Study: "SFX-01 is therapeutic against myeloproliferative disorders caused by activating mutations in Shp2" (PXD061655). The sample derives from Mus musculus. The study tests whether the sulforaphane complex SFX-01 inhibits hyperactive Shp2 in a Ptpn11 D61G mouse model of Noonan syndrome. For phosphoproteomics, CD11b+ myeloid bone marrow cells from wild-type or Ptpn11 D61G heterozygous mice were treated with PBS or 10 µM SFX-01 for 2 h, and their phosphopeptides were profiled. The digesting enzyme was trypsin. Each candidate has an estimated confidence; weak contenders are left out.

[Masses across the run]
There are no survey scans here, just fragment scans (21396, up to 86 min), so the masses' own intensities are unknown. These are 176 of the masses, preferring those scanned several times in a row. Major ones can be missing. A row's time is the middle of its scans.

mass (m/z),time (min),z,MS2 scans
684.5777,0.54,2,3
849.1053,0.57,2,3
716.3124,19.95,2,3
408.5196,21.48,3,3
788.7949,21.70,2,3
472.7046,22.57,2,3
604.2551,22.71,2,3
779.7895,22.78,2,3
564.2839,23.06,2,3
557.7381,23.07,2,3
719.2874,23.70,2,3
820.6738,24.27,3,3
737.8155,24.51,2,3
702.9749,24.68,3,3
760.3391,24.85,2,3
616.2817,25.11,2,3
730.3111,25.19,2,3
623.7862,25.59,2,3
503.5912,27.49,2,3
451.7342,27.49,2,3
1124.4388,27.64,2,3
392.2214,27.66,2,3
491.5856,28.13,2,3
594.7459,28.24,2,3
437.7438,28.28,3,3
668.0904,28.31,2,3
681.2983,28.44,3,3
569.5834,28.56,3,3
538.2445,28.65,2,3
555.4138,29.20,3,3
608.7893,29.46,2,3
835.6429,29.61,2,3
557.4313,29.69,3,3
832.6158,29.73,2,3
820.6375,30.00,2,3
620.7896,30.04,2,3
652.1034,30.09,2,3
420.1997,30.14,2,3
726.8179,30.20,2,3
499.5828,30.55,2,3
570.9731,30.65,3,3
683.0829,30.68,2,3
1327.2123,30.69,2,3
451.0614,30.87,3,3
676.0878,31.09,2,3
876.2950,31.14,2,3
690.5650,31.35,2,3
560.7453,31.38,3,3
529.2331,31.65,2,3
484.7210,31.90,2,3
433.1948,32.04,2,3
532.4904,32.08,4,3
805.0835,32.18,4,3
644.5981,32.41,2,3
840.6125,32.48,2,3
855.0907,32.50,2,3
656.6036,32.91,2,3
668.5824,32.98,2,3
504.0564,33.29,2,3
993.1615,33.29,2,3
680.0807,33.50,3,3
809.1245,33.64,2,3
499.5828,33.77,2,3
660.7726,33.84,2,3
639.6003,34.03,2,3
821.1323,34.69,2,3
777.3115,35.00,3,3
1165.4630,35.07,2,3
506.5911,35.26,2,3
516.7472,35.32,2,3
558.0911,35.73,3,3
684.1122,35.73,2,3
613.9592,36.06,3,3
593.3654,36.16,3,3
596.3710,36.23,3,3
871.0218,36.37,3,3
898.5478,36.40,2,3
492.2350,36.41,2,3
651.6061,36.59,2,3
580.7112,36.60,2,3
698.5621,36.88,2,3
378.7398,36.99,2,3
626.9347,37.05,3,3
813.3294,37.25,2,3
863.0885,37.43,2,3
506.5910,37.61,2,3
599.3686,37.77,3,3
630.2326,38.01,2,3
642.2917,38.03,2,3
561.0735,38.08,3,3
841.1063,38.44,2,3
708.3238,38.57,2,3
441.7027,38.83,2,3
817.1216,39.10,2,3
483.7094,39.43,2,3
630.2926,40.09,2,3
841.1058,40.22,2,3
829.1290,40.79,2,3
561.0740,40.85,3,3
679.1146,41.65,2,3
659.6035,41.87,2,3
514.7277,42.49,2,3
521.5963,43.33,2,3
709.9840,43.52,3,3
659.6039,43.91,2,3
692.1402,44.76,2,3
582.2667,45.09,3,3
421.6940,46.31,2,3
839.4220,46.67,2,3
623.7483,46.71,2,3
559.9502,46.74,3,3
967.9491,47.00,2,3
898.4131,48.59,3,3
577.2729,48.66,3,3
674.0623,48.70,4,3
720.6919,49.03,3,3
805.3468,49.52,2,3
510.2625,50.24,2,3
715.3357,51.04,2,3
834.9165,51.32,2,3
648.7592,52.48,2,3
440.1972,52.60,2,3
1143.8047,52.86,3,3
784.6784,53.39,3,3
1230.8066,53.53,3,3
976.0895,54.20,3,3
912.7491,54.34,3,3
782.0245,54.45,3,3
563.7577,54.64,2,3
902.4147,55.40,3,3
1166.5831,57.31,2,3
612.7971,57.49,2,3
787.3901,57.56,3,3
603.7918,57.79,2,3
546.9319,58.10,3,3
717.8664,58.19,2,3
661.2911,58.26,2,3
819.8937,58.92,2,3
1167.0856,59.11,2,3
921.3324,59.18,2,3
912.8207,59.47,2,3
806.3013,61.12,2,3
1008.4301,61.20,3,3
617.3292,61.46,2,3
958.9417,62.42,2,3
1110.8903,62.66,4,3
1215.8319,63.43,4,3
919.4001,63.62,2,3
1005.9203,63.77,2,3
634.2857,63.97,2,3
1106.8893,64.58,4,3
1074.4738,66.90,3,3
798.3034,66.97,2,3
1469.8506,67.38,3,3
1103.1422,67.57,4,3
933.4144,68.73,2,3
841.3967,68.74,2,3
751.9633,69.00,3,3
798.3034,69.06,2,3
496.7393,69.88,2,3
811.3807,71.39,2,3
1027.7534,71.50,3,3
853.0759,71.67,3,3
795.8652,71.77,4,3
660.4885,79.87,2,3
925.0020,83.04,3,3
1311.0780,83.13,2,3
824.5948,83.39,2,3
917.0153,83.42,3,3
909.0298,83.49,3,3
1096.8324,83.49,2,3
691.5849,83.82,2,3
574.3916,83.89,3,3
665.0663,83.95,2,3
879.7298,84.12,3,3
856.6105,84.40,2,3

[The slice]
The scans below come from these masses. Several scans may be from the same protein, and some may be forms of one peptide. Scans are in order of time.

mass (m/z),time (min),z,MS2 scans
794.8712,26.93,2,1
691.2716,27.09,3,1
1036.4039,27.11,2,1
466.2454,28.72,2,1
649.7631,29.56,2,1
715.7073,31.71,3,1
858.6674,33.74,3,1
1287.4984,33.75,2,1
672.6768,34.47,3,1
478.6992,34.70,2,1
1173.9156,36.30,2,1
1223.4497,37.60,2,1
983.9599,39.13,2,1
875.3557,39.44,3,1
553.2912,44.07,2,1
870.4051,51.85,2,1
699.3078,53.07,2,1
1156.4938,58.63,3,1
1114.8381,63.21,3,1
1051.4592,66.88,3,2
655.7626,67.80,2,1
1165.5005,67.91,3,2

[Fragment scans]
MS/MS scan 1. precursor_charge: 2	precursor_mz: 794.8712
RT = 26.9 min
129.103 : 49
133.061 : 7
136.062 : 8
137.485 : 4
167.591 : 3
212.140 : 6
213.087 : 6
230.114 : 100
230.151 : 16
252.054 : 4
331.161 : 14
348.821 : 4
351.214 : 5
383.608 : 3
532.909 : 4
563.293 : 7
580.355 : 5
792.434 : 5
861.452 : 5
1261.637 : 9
Putative IDs:
#1 TKPPRPDS(+79.97)PTTTPN: very likely, 90%
Protein: ETS-related transcription factor Elf-1 (Elf1, Q60775)
Peak assignments: 133.061 is y1 | 212.140 is b2-H2O | 213.087 is y2-NH3 | 230.114 is y2 | 230.151 is b2 | 331.161 is y3 | 351.214 is int(PPR) | 563.293 is int(PPRPD) | 580.355 is b5 | 792.434 is b7 | 861.452 is b8-H3PO4 | 1261.637 is b12-H3PO4

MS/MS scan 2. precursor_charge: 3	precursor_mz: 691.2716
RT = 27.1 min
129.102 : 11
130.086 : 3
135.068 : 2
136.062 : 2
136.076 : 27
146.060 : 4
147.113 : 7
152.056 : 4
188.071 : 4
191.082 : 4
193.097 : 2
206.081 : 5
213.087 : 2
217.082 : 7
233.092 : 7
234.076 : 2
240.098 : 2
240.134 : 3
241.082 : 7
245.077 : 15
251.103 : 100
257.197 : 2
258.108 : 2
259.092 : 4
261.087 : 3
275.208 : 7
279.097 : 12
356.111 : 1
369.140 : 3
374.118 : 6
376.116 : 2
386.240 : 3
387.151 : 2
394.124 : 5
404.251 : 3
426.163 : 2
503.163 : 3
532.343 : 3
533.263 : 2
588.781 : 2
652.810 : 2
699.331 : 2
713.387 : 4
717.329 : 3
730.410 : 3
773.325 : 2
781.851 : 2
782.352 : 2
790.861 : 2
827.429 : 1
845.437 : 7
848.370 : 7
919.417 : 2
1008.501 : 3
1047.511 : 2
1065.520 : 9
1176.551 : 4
Putative IDs:
#1 DYDEEEQGYDS(+79.97)EKEKK: near certain, 99%
Protein: Serine and arginine-rich splicing factor 11 (Srsf11, F6RDI8)
Peak assignments: 129.102 is y1-H2O | 130.086 is y1-NH3 | 136.076 is imm(Y) | 147.113 is y1 | 217.082 is int(DE-CO) | 240.098 is int(EQ-H2O) | 241.082 is int(EE-H2O) | 245.077 is int(DE) | 251.103 is a2 | 257.197 is y2-H2O | 258.108 is int(EQ) | 259.092 is int(EE) | 261.087 is b2-H2O | 275.208 is y2 | 279.097 is b2 | 356.111 is int(DEE-H2O) | 369.140 is int(EEQ-H2O) | 374.118 is int(DEE) | 376.116 is b3-H2O | 386.240 is y3-H2O | 387.151 is int(EEQ) | 394.124 is b3 | 404.251 is y3 | 503.163 is int(DEEE) | 532.343 is y4 | 533.263 is y9-H3PO4++ | 730.410 is y6-H3PO4 | 790.861 is y13-H3PO4++ | 845.437 is y7-H3PO4 | 848.370 is y14-H3PO4++ | 1008.501 is y8-H3PO4 | 1065.520 is y9-H3PO4

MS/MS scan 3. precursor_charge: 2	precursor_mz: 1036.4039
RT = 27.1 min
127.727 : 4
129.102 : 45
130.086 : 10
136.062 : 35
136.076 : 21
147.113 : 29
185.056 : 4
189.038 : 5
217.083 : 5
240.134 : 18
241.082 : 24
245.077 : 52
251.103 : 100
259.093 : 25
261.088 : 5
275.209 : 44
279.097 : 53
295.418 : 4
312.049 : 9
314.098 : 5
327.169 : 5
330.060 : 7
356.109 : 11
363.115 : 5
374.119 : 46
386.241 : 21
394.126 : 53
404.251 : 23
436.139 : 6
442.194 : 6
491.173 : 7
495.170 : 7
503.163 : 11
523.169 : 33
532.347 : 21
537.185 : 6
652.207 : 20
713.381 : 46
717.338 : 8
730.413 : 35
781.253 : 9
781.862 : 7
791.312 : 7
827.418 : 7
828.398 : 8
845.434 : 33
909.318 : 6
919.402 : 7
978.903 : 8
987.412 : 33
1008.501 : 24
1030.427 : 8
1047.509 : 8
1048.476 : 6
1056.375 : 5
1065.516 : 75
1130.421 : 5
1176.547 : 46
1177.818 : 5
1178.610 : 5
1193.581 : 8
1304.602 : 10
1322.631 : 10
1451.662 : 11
Same neutral mass as scan 2, in a different charge state and at about the same time. Shared peaks include scan 2's b2, b3, y1, y2, y3 and y4.
Putative IDs:
#1 DYDEEEQGYDS(+79.97)EKEKK: near certain, 99%
Protein: Serine and arginine-rich splicing factor 11 (Srsf11, F6RDI8)
Peak assignments: 129.102 is y1-H2O | 130.086 is y1-NH3 | 136.076 is imm(Y) | 147.113 is y1 | 217.083 is int(DE-CO) | 241.082 is int(EE-H2O) | 245.077 is int(DE) | 251.103 is a2 | 259.093 is int(EE) | 261.088 is b2-H2O | 275.209 is y2 | 279.097 is b2 | 356.109 is int(DEE-H2O) | 374.119 is int(DEE) | 386.241 is y3-H2O | 394.126 is b3 | 404.251 is y3 | 495.170 is a4 | 503.163 is int(DEEE) | 523.169 is b4 | 532.347 is y4 | 537.185 is int(YDEE) | 652.207 is b5 | 730.413 is y6-H3PO4 | 781.253 is b6 | 828.398 is y6 | 845.434 is y7-H3PO4 | 909.318 is b7 | 978.903 is y15++ | 987.412 is parent-H3PO4++ | 1008.501 is y8-H3PO4 | 1065.516 is y9-H3PO4 | 1193.581 is y10-H3PO4 | 1322.631 is y11-H3PO4 | 1451.662 is y12-H3PO4

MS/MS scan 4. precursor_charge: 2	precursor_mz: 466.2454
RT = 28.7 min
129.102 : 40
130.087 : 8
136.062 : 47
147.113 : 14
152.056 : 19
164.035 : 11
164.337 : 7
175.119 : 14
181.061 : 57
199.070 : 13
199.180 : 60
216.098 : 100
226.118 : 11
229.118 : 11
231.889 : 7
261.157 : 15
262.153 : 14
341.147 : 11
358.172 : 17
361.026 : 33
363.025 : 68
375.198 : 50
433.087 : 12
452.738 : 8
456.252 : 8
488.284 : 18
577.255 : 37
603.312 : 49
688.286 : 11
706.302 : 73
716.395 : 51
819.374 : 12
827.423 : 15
Putative IDs:
#1 SQLDINNK: near certain, 98%
Protein: Dynamin-1-like protein (Dnm1l, Q8K1M6)
Peak assignments: 129.102 is y1-H2O | 130.087 is y1-NH3 | 147.113 is y1 | 199.070 is b2-NH3 | 216.098 is b2 | 261.157 is y2 | 358.172 is y3-NH3 | 375.198 is y3 | 488.284 is y4 | 603.312 is y5 | 716.395 is y6 | 827.423 is y7-NH3

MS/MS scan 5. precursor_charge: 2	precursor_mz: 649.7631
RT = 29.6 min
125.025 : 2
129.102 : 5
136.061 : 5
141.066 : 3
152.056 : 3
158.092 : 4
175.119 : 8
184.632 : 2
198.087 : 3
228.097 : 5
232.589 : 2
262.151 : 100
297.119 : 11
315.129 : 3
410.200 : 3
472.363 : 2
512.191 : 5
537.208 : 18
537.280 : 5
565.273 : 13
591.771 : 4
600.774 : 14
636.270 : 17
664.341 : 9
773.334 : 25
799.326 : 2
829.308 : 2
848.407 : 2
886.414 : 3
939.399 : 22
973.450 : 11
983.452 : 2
Putative IDs:
#1 S(+79.97)ASSLHVC(+57.02)DSR: likely, 80%
#2 SAS(+79.97)SLHVC(+57.02)DSR: long shot, 15%
Localization is not certain.
Protein: Serine and arginine-rich splicing factor 11 (Srsf11, F6RDI8)
Peak assignments (first sequence): 141.066 is b2-H3PO4 | 158.092 is y1-NH3 | 175.119 is y1 | 228.097 is b3-H3PO4 | 262.151 is y2 | 315.129 is b4-H3PO4 | 512.191 is int(HVC(+57.02)D) | 537.208 is y4 | 565.273 is b6-H3PO4 | 600.774 is parent-H3PO4++ | 636.270 is y5 | 664.341 is b7-H3PO4 | 773.334 is y6 | 886.414 is y7 | 939.399 is b9-H3PO4 | 973.450 is y8

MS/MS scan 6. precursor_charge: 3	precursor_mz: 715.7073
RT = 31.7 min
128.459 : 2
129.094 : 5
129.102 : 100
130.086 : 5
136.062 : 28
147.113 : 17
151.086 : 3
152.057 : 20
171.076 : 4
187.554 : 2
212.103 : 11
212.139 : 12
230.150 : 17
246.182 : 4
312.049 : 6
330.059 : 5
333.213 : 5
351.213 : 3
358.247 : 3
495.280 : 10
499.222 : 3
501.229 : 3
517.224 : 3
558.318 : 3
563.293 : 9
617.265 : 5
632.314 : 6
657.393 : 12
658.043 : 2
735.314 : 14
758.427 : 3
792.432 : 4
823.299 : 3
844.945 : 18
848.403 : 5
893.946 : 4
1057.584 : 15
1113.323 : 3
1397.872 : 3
Putative IDs:
#1 KTKPPRPDS(+79.97)PTTTPNISVK at M+1: very likely, 90%
Protein: ETS-related transcription factor Elf-1 (Elf1, Q60775)
Peak assignments: 129.102 is y1-H2O | 130.086 is y1-NH3 | 147.113 is y1 | 212.139 is b2-H2O | 230.150 is b2 | 246.182 is y2 | 333.213 is y3 | 351.213 is int(PPR) | 358.247 is b3 | 495.280 is b9-H3PO4++ | 563.293 is int(PPRPD) | 657.393 is y6 | 844.945 is y16-H3PO4++ | 893.946 is y16++ | 1057.584 is y10

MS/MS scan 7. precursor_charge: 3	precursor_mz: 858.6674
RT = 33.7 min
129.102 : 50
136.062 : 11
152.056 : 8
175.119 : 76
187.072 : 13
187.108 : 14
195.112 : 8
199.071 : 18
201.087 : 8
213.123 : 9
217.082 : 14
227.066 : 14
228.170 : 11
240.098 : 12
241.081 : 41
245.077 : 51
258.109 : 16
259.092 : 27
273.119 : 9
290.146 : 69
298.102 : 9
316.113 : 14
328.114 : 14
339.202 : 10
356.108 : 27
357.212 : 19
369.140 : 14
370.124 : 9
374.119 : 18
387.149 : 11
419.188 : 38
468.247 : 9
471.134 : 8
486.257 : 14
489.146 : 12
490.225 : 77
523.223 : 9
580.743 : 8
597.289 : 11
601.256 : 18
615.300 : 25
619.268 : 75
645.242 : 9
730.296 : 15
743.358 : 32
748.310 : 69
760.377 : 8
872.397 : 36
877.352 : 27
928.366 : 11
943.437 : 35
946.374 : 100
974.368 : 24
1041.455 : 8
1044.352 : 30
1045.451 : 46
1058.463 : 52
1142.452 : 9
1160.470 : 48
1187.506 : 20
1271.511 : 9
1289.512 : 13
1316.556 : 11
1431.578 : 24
Putative IDs:
#1 KVEEEQEADEEDVS(+79.97)EEEAEDR: near certain, 99%
Protein: Thioredoxin-related transmembrane protein 1 (Tmx1, Q8VBT0)
Peak assignments: 175.119 is y1 | 187.072 is int(AD) | 201.087 is int(EA) | 217.082 is int(DE-CO) | 227.066 is int(DE-H2O) | 228.170 is b2 | 240.098 is int(EQ-H2O) | 241.081 is int(EE-H2O) | 245.077 is int(DE) | 258.109 is int(EQ) | 259.092 is int(EE) | 273.119 is y2-NH3 | 290.146 is y2 | 298.102 is int(EAD-H2O) | 316.113 is int(EAD) | 339.202 is b3-H2O | 356.108 is int(DEE-H2O) | 357.212 is b3 | 369.140 is int(EEQ-H2O) | 374.119 is int(DEE) | 387.149 is int(EEQ) | 419.188 is y3 | 468.247 is b4-H2O | 486.257 is b4 | 489.146 is int(DEED) | 490.225 is y4 | 523.223 is y9-H3PO4++ | 580.743 is y10-H3PO4++ | 597.289 is b5-H2O | 601.256 is y5-H2O | 615.300 is b5 | 619.268 is y5 | 730.296 is y6-H2O | 743.358 is b6 | 748.310 is y6 | 872.397 is b7 | 877.352 is y7 | 943.437 is b8 | 946.374 is y8-H3PO4 | 1044.352 is y8 | 1045.451 is y9-H3PO4 | 1058.463 is b9 | 1160.470 is y10-H3PO4 | 1187.506 is b10 | 1289.512 is y11-H3PO4 | 1316.556 is b11 | 1431.578 is b12

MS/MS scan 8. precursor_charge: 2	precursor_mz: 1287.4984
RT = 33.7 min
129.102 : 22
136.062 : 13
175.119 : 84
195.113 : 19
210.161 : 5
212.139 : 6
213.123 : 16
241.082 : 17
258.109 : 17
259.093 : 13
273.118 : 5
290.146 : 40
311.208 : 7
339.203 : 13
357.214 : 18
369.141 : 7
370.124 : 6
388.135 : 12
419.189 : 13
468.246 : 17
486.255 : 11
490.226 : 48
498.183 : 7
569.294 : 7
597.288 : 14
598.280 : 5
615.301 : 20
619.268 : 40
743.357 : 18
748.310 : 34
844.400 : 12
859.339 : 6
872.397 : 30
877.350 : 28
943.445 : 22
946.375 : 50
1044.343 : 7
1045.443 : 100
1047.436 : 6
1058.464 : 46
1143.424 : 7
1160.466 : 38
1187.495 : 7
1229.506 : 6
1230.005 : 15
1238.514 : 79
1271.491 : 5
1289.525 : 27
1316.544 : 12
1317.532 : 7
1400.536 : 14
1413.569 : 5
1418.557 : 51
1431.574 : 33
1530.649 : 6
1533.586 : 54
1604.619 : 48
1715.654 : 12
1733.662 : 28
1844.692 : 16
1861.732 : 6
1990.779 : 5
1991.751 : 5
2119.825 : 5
The same neutral mass as scan 7, at another charge and at about the same time. Shared peaks include that scan's y1, y2, y3, y4, y5, y6, y7 and y8.
Putative IDs:
#1 KVEEEQEADEEDVS(+79.97)EEEAEDR: near certain, 99%
Protein: Thioredoxin-related transmembrane protein 1 (Tmx1, Q8VBT0)
Peak assignments: 175.119 is y1 | 210.161 is b2-H2O | 241.082 is int(EE-H2O) | 258.109 is int(EQ) | 259.093 is int(EE) | 273.118 is y2-NH3 | 290.146 is y2 | 339.203 is b3-H2O | 357.214 is b3 | 370.124 is int(EEE-H2O) | 388.135 is int(EEE) | 419.189 is y3 | 468.246 is b4-H2O | 486.255 is b4 | 490.226 is y4 | 597.288 is b5-H2O | 598.280 is b5-NH3 | 615.301 is b5 | 619.268 is y5 | 743.357 is b6 | 748.310 is y6 | 844.400 is a7 | 859.339 is y7-H2O | 872.397 is b7 | 877.350 is y7 | 943.445 is b8 | 946.375 is y8-H3PO4 | 1044.343 is y8 | 1045.443 is y9-H3PO4 | 1058.464 is b9 | 1143.424 is y9 | 1160.466 is y10-H3PO4 | 1187.495 is b10 | 1238.514 is parent-H3PO4++ | 1289.525 is y11-H3PO4 | 1316.544 is b11 | 1413.569 is b12-H2O | 1418.557 is y12-H3PO4 | 1431.574 is b12 | 1530.649 is b13 | 1533.586 is y13-H3PO4 | 1604.619 is y14-H3PO4 | 1733.662 is y15-H3PO4 | 1861.732 is y16-H3PO4 | 1990.779 is y17-H3PO4 | 2119.825 is y18-H3PO4

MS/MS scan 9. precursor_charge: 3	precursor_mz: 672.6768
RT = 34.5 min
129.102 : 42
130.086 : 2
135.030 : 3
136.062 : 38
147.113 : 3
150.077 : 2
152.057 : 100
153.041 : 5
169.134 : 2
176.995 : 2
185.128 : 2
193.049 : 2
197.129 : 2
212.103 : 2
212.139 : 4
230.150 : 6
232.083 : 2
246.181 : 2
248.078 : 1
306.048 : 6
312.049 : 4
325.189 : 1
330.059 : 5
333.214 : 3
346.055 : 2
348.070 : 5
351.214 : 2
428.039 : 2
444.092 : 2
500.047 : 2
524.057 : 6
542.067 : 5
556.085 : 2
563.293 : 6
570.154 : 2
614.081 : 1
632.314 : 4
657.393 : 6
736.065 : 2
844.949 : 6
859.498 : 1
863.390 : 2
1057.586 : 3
Putative IDs:
#1 TKPPRPDS(+79.97)PTTTPNISVK: very likely, 85%
Protein: ETS-related transcription factor Elf-1 (Elf1, Q60775)
Peak assignments: 129.102 is y1-H2O | 130.086 is y1-NH3 | 147.113 is y1 | 212.139 is b2-H2O | 230.150 is b2 | 246.181 is y2 | 333.214 is y3 | 657.393 is y6 | 844.949 is y16-H3PO4++ | 1057.586 is y10

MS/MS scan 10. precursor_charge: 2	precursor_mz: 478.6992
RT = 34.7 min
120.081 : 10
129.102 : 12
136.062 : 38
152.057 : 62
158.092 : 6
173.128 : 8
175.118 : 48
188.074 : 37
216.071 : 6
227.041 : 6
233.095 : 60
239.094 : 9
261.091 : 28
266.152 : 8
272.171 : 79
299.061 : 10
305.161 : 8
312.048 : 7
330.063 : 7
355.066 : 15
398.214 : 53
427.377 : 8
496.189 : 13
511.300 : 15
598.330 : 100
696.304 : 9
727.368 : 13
Putative IDs:
#1 MESLGS(+79.97)PR: near certain, 99%
Protein: TP53-binding protein 1 (Tp53bp1, P70399)
Peak assignments: 158.092 is y1-NH3 | 175.118 is y1 | 233.095 is a2 | 261.091 is b2 | 272.171 is y2 | 398.214 is y4-H3PO4 | 496.189 is y4 | 511.300 is y5-H3PO4 | 598.330 is y6-H3PO4 | 696.304 is y6 | 727.368 is y7-H3PO4

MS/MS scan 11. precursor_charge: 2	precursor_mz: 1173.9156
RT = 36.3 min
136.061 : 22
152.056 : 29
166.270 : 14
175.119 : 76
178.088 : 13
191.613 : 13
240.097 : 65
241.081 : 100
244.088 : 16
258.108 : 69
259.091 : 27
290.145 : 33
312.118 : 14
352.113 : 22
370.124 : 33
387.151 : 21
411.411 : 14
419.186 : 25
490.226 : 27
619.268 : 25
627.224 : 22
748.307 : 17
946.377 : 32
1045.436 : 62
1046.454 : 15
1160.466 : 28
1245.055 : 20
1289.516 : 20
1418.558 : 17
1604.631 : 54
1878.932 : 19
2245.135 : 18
Relative to scan 7, the neutral mass is about 227.16 Da lighter. Recurring here: that scan's y1, y2, y3, y4, y5 and y6. Shifted by that mass: scan 7's b4 to 259.091 (b2 here).
Putative IDs:
#1 EEEQEADEEDVS(+79.97)EEEAEDR: near certain, 99%
Protein: Thioredoxin-related transmembrane protein 1 (Tmx1, Q8VBT0)
Peak assignments: 175.119 is y1 | 240.097 is int(EQ-H2O) | 241.081 is b2-H2O | 258.108 is int(EQ) | 259.091 is b2 | 290.145 is y2 | 370.124 is b3-H2O | 387.151 is int(EEQ) | 419.186 is y3 | 490.226 is y4 | 619.268 is y5 | 627.224 is b5-H2O | 748.307 is y6 | 946.377 is y8-H3PO4 | 1045.436 is y9-H3PO4 | 1160.466 is y10-H3PO4 | 1289.516 is y11-H3PO4 | 1418.558 is y12-H3PO4 | 1604.631 is y14-H3PO4

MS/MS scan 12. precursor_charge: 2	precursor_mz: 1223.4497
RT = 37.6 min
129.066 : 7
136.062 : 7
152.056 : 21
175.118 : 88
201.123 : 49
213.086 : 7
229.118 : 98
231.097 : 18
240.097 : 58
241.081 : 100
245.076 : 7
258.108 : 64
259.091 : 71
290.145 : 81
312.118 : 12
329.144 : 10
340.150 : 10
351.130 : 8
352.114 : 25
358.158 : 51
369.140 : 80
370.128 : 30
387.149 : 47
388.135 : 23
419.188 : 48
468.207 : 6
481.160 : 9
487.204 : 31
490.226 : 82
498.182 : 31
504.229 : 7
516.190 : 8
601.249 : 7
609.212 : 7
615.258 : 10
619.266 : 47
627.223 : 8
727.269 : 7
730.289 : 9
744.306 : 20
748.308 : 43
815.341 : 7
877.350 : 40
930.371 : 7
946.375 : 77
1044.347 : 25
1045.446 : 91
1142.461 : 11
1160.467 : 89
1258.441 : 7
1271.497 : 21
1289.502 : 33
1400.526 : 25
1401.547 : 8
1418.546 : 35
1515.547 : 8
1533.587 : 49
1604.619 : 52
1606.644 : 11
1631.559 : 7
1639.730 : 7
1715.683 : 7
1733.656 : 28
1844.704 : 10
Against scan 11, the neutral mass is about 99.07 Da heavier. Recurring here: scan 11's y1, y2, y3, y4, y5 and y6. Shifted by that mass: that scan's b2 to 358.158 (b3 here).
Putative IDs:
#1 VEEEQEADEEDVS(+79.97)EEEAEDR: near certain, 99%
Protein: Thioredoxin-related transmembrane protein 1 (Tmx1, Q8VBT0)
Peak assignments: 175.118 is y1 | 201.123 is a2 | 229.118 is b2 | 231.097 is int(EE-CO) | 240.097 is int(EQ-H2O) | 241.081 is int(EE-H2O) | 245.076 is int(DE) | 258.108 is int(EQ) | 259.091 is int(EE) | 290.145 is y2 | 329.144 is int(QEA) | 340.150 is b3-H2O | 358.158 is b3 | 369.140 is int(EEQ-H2O) | 387.149 is int(EEQ) | 388.135 is int(EEE) | 419.188 is y3 | 487.204 is b4 | 490.226 is y4 | 516.190 is int(EEEQ) | 601.249 is y5-H2O | 615.258 is b5 | 619.266 is y5 | 727.269 is b6-NH3 | 730.289 is y6-H2O | 744.306 is b6 | 748.308 is y6 | 815.341 is b7 | 877.350 is y7 | 930.371 is b8 | 946.375 is y8-H3PO4 | 1044.347 is y8 | 1045.446 is y9-H3PO4 | 1160.467 is y10-H3PO4 | 1258.441 is y10 | 1289.502 is y11-H3PO4 | 1418.546 is y12-H3PO4 | 1533.587 is y13-H3PO4 | 1604.619 is y14-H3PO4 | 1631.559 is y13 | 1733.656 is y15-H3PO4

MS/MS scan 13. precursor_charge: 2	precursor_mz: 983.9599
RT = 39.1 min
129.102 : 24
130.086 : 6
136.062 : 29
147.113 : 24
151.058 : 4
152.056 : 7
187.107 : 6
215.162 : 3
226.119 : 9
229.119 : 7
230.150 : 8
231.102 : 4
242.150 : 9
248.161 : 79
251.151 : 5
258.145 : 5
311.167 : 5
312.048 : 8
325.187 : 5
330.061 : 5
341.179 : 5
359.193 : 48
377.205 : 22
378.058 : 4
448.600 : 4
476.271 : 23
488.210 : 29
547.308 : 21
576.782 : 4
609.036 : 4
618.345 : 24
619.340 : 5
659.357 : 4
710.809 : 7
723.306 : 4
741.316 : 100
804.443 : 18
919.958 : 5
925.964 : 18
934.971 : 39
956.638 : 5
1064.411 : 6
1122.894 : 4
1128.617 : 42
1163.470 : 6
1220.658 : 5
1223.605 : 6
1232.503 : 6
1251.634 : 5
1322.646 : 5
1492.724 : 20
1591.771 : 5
Putative IDs:
#1 SEDRPSS(+79.97)PQVSVAAVETK: very likely, 85%
#2 SEDRPS(+79.97)SPQVSVAAVETK: long shot, 15%
Localization is not certain.
Protein: TP53-binding protein 1 (Tp53bp1, P70399)
Peak assignments (first sequence): 129.102 is y1-H2O | 130.086 is y1-NH3 | 147.113 is y1 | 187.107 is int(VS) | 226.119 is int(PQ) | 229.119 is int(VE) | 230.150 is y2-H2O | 242.150 is int(VAA) | 248.161 is y2 | 258.145 is int(SVA) | 325.187 is int(PQV) | 359.193 is y3-H2O | 377.205 is y3 | 476.271 is y4 | 488.210 is b4 | 547.308 is y5 | 618.345 is y6 | 710.809 is b13++ | 741.316 is b7-H3PO4 | 804.443 is y8 | 934.971 is parent-H3PO4++ | 1064.411 is b9 | 1128.617 is y11 | 1163.470 is b10 | 1232.503 is b11-H2O | 1322.646 is b13-H3PO4 | 1492.724 is b15-H3PO4

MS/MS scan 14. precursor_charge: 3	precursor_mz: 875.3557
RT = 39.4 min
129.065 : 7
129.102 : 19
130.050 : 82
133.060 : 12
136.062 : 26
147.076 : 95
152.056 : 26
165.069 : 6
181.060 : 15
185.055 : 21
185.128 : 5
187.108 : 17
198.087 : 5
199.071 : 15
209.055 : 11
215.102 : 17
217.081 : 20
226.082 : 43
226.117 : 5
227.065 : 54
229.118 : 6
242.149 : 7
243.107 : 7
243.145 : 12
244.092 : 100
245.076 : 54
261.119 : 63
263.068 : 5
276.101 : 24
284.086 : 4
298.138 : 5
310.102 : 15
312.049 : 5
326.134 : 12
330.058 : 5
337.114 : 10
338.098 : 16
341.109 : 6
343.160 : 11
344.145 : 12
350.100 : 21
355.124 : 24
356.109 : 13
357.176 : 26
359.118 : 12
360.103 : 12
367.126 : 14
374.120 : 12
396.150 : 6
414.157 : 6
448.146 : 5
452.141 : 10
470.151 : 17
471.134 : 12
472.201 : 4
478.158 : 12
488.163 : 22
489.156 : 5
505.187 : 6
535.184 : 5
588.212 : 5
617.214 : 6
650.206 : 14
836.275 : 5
Putative IDs:
#1 SDM(+15.99)QGDGEEQNKEALQDVEDENQ: very likely, 90%
Protein: 14-3-3 protein epsilon (Ywhae, P62259)
Peak assignments: 129.065 is y1-H2O | 130.050 is y1-NH3 | 147.076 is y1 | 185.055 is b2-H2O | 243.107 is y2-H2O | 244.092 is y2-NH3 | 261.119 is y2 | 326.134 is int(DVE-H2O) | 341.109 is int(DEN-H2O) | 343.160 is int(QDV) | 344.145 is int(DVE) | 350.100 is b3 | 356.109 is int(EDE-H2O) | 357.176 is int(LQD) | 359.118 is int(DEN) | 374.120 is int(EDE) | 448.146 is int(DM(+15.99)QG) | 472.201 is int(QDVE) | 478.158 is b4 | 488.163 is y4-NH3 | 505.187 is y4 | 535.184 is b5 | 650.206 is b6 | 836.275 is b8

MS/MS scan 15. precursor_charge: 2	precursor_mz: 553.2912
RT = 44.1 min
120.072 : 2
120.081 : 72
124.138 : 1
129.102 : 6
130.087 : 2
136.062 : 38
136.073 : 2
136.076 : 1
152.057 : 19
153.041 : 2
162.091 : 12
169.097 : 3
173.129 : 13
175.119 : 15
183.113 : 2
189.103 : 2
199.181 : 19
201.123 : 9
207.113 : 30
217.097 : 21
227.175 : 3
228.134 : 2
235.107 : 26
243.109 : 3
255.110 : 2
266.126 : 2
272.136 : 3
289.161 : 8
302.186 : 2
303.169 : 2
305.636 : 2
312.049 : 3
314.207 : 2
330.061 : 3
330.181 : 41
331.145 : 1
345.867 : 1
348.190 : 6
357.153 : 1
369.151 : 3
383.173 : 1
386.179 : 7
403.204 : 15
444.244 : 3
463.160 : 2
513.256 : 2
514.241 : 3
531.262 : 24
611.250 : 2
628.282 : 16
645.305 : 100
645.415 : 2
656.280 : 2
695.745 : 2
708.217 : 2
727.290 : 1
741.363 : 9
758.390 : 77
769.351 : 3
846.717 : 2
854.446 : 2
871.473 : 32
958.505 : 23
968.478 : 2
Putative IDs:
#1 FTVINAGNNR: toss-up, 50%
#2 FTVNIAGNNR: long shot, 25%
The order of two neighbouring residues is in doubt.
Peak assignments (first sequence): 120.081 is imm(F) | 173.129 is int(TV-CO) | 175.119 is y1 | 183.113 is int(TV-H2O) | 201.123 is int(TV) | 228.134 is int(IN) | 243.109 is int(NAG) | 272.136 is y2-NH3 | 289.161 is y2 | 314.207 is int(TVI) | 330.181 is b3-H2O | 348.190 is b3 | 357.153 is int(NAGN) | 386.179 is y3-NH3 | 403.204 is y3 | 514.241 is y5-NH3 | 531.262 is y5 | 628.282 is y6-NH3 | 645.305 is y6 | 741.363 is y7-NH3 | 758.390 is y7 | 958.505 is y9

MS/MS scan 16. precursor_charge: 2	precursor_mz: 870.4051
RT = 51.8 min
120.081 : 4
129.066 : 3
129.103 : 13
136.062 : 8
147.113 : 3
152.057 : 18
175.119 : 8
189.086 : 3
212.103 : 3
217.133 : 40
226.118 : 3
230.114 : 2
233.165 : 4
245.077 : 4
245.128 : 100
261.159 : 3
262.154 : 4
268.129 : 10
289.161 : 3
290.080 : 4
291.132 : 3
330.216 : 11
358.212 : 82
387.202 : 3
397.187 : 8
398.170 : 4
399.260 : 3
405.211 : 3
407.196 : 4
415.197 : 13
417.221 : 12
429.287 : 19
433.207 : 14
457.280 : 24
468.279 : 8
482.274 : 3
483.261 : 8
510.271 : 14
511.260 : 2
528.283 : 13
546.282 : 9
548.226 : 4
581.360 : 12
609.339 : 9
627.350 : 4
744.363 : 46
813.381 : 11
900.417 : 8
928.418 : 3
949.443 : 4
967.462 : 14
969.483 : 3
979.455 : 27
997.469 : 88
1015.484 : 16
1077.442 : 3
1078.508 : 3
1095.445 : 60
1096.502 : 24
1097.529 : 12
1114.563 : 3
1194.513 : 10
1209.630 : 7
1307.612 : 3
Putative IDs:
#1 STPFIVPSS(+79.97)PTEQGGR: near certain, 99%
Protein: TP53-binding protein 1 (Tp53bp1, P70399)
Peak assignments: 120.081 is imm(F) | 175.119 is y1 | 189.086 is b2 | 268.129 is b3-H2O | 289.161 is y3 | 358.212 is int(PFI) | 405.211 is a4 | 407.196 is y8-H3PO4++ | 415.197 is b4-H2O | 417.221 is y4 | 433.207 is b4 | 457.280 is int(PFIV) | 528.283 is b5-H2O | 548.226 is y10++ | 627.350 is b6-H2O | 744.363 is y7 | 813.381 is y8-H3PO4 | 900.417 is y9-H3PO4 | 997.469 is y10-H3PO4 | 1077.442 is y10-H2O | 1095.445 is y10 | 1194.513 is y11 | 1209.630 is y12-H3PO4

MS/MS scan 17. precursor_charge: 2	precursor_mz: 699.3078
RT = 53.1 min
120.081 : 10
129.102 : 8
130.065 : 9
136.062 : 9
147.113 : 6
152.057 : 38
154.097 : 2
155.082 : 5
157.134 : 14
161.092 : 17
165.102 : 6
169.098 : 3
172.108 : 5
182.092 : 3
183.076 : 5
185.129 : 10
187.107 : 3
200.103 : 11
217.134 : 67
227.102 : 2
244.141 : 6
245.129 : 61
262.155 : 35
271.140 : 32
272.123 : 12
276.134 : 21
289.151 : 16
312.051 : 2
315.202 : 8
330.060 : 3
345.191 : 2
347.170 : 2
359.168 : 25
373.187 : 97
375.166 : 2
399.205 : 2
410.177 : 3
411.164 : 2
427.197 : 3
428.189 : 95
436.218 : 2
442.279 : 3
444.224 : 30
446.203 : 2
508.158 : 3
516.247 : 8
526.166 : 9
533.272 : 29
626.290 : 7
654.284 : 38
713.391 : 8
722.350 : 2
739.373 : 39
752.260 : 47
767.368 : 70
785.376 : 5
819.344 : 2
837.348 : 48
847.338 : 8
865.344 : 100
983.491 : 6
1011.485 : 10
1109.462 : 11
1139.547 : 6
Putative IDs:
#1 RSDS(+79.97)PEIPFQAA: near certain, 99%
Protein: TP53-binding protein 1 (Tp53bp1, P70399)
Peak assignments: 120.081 is imm(F) | 161.092 is y2 | 172.108 is int(QA-CO) | 200.103 is int(QA) | 217.134 is int(PF-CO) | 227.102 is int(PE) | 244.141 is b2 | 245.129 is int(PF) | 271.140 is y3-H2O | 272.123 is y3-NH3 | 276.134 is int(FQ) | 289.151 is y3 | 347.170 is int(FQA) | 359.168 is b3 | 373.187 is int(PFQ) | 428.189 is b4-H3PO4 | 436.218 is y4 | 444.224 is int(PFQA) | 508.158 is b4-H2O | 516.247 is y5-NH3 | 526.166 is b4 | 533.272 is y5 | 654.284 is b6-H3PO4 | 752.260 is b6 | 767.368 is b7-H3PO4 | 837.348 is a7 | 847.338 is b7-H2O | 865.344 is b7 | 1011.485 is b9-H3PO4 | 1109.462 is b9 | 1139.547 is b10-H3PO4

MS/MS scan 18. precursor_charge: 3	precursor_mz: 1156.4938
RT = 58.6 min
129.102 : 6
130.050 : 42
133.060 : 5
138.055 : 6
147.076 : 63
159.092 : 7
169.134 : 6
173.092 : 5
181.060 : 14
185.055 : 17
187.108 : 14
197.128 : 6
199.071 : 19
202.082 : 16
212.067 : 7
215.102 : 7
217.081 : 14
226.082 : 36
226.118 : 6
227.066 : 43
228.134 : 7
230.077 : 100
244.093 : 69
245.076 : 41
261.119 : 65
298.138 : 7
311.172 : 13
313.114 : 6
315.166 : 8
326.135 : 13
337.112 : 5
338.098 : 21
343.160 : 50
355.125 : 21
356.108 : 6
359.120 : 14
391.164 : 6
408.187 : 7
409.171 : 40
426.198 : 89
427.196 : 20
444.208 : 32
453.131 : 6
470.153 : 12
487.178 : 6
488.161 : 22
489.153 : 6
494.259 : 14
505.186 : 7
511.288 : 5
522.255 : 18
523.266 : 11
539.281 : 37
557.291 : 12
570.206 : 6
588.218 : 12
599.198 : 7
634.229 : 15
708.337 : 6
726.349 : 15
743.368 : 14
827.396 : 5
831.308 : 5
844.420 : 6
Relative to scan 14, this peptide measures about 843.41 Da heavier. The peaks in common include scan 14's y1, y2 and y4.
Putative IDs:
#1 DNLTLWTSDM(+15.99)QGDGEEQNKEALQDVEDENQ: very likely, 90%
Protein: 14-3-3 protein epsilon (Ywhae, P62259)
Peak assignments: 130.050 is y1-NH3 | 147.076 is y1 | 159.092 is imm(W) | 187.108 is int(DV-CO) | 202.082 is a2 | 212.067 is b2-H2O | 215.102 is int(DV) | 217.081 is int(ED-CO) | 227.066 is int(ED-H2O) | 228.134 is int(NL) | 230.077 is b2 | 244.093 is y2-NH3 | 245.076 is int(ED) | 261.119 is y2 | 315.166 is a3 | 326.135 is b3-NH3 | 343.160 is b3 | 359.120 is int(DEN) | 426.198 is b4-H2O | 444.208 is b4 | 487.178 is y4-H2O | 488.161 is y4-NH3 | 505.186 is y4 | 539.281 is b5-H2O | 557.291 is b5 | 634.229 is y5 | 726.349 is b6-NH3 | 743.368 is b6 | 827.396 is b7-NH3 | 844.420 is b7

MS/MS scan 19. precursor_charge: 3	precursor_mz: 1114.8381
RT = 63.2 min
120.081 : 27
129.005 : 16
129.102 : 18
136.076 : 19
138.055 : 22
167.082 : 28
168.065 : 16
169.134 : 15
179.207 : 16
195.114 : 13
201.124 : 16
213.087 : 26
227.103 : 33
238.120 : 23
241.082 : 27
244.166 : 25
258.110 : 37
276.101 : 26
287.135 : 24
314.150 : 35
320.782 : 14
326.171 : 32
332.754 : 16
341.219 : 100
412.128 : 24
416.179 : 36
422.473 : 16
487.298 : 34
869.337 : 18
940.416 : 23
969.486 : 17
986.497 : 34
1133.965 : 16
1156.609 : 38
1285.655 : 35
Putative IDs:
#1 ASQEPFS(+79.97)PAEDVM(+15.99)ETDLLEGLAANQDRPSK at M+1: toss-up, 55%
#2 ASQEPFSPAEDVM(+15.99)ET(+79.97)DLLEGLAANQDRPSK at M+1: long shot, 5%
Localization is not certain.
Protein: TP53-binding protein 1 (Tp53bp1, P70399), if the peptide is right
Peak assignments (first sequence): 120.081 is imm(F) | 129.102 is y1-H2O | 287.135 is b3 | 412.128 is int(PFS(+79.97)) | 416.179 is b4 | 487.298 is y4 | 969.486 is y9-NH3 | 986.497 is y9 | 1156.609 is y11 | 1285.655 is y12

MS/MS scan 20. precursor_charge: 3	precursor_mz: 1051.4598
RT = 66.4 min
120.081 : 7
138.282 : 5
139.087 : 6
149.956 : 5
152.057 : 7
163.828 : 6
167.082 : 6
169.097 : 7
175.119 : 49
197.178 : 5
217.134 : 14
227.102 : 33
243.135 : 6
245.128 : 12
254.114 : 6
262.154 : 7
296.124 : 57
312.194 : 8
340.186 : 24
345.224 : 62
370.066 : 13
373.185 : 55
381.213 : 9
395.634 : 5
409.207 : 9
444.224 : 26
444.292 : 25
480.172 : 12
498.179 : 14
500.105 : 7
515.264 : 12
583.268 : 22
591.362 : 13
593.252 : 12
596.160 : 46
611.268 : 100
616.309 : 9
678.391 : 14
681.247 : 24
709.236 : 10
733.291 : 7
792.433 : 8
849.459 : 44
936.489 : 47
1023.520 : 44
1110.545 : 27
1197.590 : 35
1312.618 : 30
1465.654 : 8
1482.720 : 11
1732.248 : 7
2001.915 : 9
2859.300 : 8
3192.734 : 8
Putative IDs:
#1 SDS(+79.97)PEIPFQAATGSSDGLDSSSSGNSFVGLR: very likely, 90%
#2 S(+79.97)DSPEIPFQAATGSSDGLDSSSSGNSFVGLR: long shot, 10%
Localization is not certain.
Protein: TP53-binding protein 1 (Tp53bp1, P70399)
Peak assignments (first sequence): 120.081 is imm(F) | 175.119 is y1 | 217.134 is int(PF-CO) | 227.102 is int(PE) | 243.135 is int(EI) | 245.128 is int(PF) | 340.186 is int(PEI) | 345.224 is y3 | 370.066 is b3 | 373.185 is int(PFQ) | 444.224 is int(PFQA) | 444.292 is y4 | 498.179 is b5-H3PO4 | 515.264 is int(PFQAA) | 591.362 is y5 | 596.160 is b5 | 611.268 is b6-H3PO4 | 616.309 is int(PFQAAT) | 678.391 is y6 | 681.247 is a6 | 709.236 is b6 | 792.433 is y7 | 849.459 is y8 | 936.489 is y9 | 1023.520 is y10 | 1110.545 is y11 | 1197.590 is y12 | 1312.618 is y13 | 1482.720 is y15

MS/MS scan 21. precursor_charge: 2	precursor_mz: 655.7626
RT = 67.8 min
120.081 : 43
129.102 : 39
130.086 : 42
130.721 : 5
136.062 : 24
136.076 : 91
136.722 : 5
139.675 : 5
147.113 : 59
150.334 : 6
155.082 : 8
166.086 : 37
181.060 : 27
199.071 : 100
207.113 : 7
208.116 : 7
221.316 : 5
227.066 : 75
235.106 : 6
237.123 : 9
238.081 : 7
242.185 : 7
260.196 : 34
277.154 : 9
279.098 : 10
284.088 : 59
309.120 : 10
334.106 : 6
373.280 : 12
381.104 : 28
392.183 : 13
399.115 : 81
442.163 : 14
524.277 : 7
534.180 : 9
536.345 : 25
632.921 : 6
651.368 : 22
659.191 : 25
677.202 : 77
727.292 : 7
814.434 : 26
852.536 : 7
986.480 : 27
Putative IDs:
#1 (+42.01)-S(+79.97)DGDYDYLIK: near certain, 99%
Protein: Ras-related protein Rab-27A (Rab27a, Q9ERI2)
Peak assignments: 129.102 is y1-H2O | 130.086 is y1-NH3 | 136.076 is imm(Y) | 147.113 is y1 | 227.066 is b2-H3PO4 | 242.185 is y2-H2O | 260.196 is y2 | 277.154 is int(YL) | 279.098 is int(DY) | 284.088 is b3-H3PO4 | 373.280 is y3 | 392.183 is int(DYL) | 399.115 is b4-H3PO4 | 442.163 is int(YDY) | 536.345 is y4 | 651.368 is y5 | 677.202 is b6-H3PO4 | 814.434 is y6 | 986.480 is y8

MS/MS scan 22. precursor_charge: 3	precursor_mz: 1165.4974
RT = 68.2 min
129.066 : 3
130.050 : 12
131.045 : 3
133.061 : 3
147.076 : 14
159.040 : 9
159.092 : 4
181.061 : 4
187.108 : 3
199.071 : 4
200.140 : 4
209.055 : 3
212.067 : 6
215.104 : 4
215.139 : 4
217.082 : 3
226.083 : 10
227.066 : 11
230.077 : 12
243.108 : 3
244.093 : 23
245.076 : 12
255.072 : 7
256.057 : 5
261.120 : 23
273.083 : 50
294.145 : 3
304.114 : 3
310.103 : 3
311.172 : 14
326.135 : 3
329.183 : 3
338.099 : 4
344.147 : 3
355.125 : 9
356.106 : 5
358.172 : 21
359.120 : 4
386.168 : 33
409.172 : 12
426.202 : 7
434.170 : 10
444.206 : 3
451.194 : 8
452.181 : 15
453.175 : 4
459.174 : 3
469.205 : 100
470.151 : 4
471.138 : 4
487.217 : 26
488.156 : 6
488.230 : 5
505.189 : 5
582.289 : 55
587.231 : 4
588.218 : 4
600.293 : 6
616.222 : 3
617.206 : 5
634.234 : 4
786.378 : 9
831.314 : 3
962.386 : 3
Putative IDs:
#1 (+43.01)-DNLTLWTSDMQGDGEEQNKEALQDVEDENQ: toss-up, 40%
Protein: 14-3-3 protein epsilon (Ywhae, P62259), if the peptide is right
Peak assignments: 129.066 is y1-H2O | 130.050 is y1-NH3 | 131.045 is a1 | 147.076 is y1 | 159.040 is b1 | 159.092 is imm(W) | 187.108 is int(DV-CO) | 215.104 is int(DV) | 215.139 is int(LT) | 217.082 is int(ED-CO) | 227.066 is int(ED-H2O) | 230.077 is int(GDG) | 243.108 is y2-H2O | 244.093 is y2-NH3 | 245.076 is int(ED) | 255.072 is b2-H2O | 256.057 is b2-NH3 | 261.120 is y2 | 273.083 is b2 | 304.114 is int(TSD) | 311.172 is int(NLT-H2O) | 326.135 is int(DVE-H2O) | 329.183 is int(NLT) | 344.147 is int(DVE) | 358.172 is a3 | 359.120 is int(DEN) | 386.168 is b3 | 459.174 is int(DVED) | 469.205 is b4-H2O | 487.217 is b4 | 505.189 is y4 | 582.289 is b5-H2O | 616.222 is y5-H2O | 617.206 is y5-NH3 | 634.234 is y5 | 786.378 is b6

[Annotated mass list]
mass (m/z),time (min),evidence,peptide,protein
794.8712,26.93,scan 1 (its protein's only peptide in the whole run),TKPPRPDS(+79.97)PTTTPN,Elf1 (rests on one peptide)
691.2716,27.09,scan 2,DYDEEEQGYDS(+79.97)EKEKK,Srsf11
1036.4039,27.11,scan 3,DYDEEEQGYDS(+79.97)EKEKK,Srsf11
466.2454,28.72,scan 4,SQLDINNK,Dnm1l
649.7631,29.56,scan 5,S(+79.97)ASSLHVC(+57.02)DSR (site uncertain),Srsf11
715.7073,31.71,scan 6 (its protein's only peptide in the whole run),KTKPPRPDS(+79.97)PTTTPNISVK at M+1,Elf1 (rests on one peptide)
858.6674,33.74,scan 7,KVEEEQEADEEDVS(+79.97)EEEAEDR,Tmx1
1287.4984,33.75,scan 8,KVEEEQEADEEDVS(+79.97)EEEAEDR,Tmx1
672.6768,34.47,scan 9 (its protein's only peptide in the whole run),TKPPRPDS(+79.97)PTTTPNISVK,Elf1 (rests on one peptide)
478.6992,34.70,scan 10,MESLGS(+79.97)PR,Tp53bp1
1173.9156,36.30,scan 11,EEEQEADEEDVS(+79.97)EEEAEDR,Tmx1
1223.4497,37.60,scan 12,VEEEQEADEEDVS(+79.97)EEEAEDR,Tmx1
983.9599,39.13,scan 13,SEDRPSS(+79.97)PQVSVAAVETK (site uncertain),Tp53bp1
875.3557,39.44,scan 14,SDM(+15.99)QGDGEEQNKEALQDVEDENQ,Ywhae
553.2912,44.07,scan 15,FTVINAGNNR (uncertain),-
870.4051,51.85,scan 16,STPFIVPSS(+79.97)PTEQGGR,Tp53bp1
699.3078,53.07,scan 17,RSDS(+79.97)PEIPFQAA,Tp53bp1
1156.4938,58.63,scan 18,DNLTLWTSDM(+15.99)QGDGEEQNKEALQDVEDENQ,Ywhae
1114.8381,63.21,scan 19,ASQEPFS(+79.97)PAEDVM(+15.99)ETDLLEGLAANQDRPSK at M+1 (uncertain),"Tp53bp1, if the peptide is right"
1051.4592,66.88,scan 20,SDS(+79.97)PEIPFQAATGSSDGLDSSSSGNSFVGLR (site uncertain),Tp53bp1
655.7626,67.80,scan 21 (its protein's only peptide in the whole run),(+42.01)-S(+79.97)DGDYDYLIK,Rab27a (rests on one peptide)
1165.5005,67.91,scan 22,(+43.01)-DNLTLWTSDMQGDGEEQNKEALQDVEDENQ (only a guess),"Ywhae, if the peptide is right"

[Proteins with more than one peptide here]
- Scans 1, 6 and 9: 3 peptides of ETS-related transcription factor Elf-1 (Elf1, Q60775). These scans cover residues 179-197 of its 612 residues.
- Scans 2, 3 and 5: 2 peptides of Serine and arginine-rich splicing factor 11 (Srsf11, F6RDI8). These scans cover residues 348-358 and 441-456 of its 500 residues.
- Scans 7, 8, 11 and 12: 3 peptides of Thioredoxin-related transmembrane protein 1 (Tmx1, Q8VBT0). These scans cover residues 232-252 of its 278 residues.
- Scans 10, 13, 16, 17 and 20: 5 peptides of TP53-binding protein 1 (Tp53bp1, P70399). These scans cover residues 262-279, 374-389, 528-535 and 1456-1487 of its 1969 residues. Scan 19 may belong here too.
- Scans 14 and 18: 2 peptides of 14-3-3 protein epsilon (Ywhae, P62259). These scans cover residues 226-255 of its 255 residues. Scan 22 may belong here too.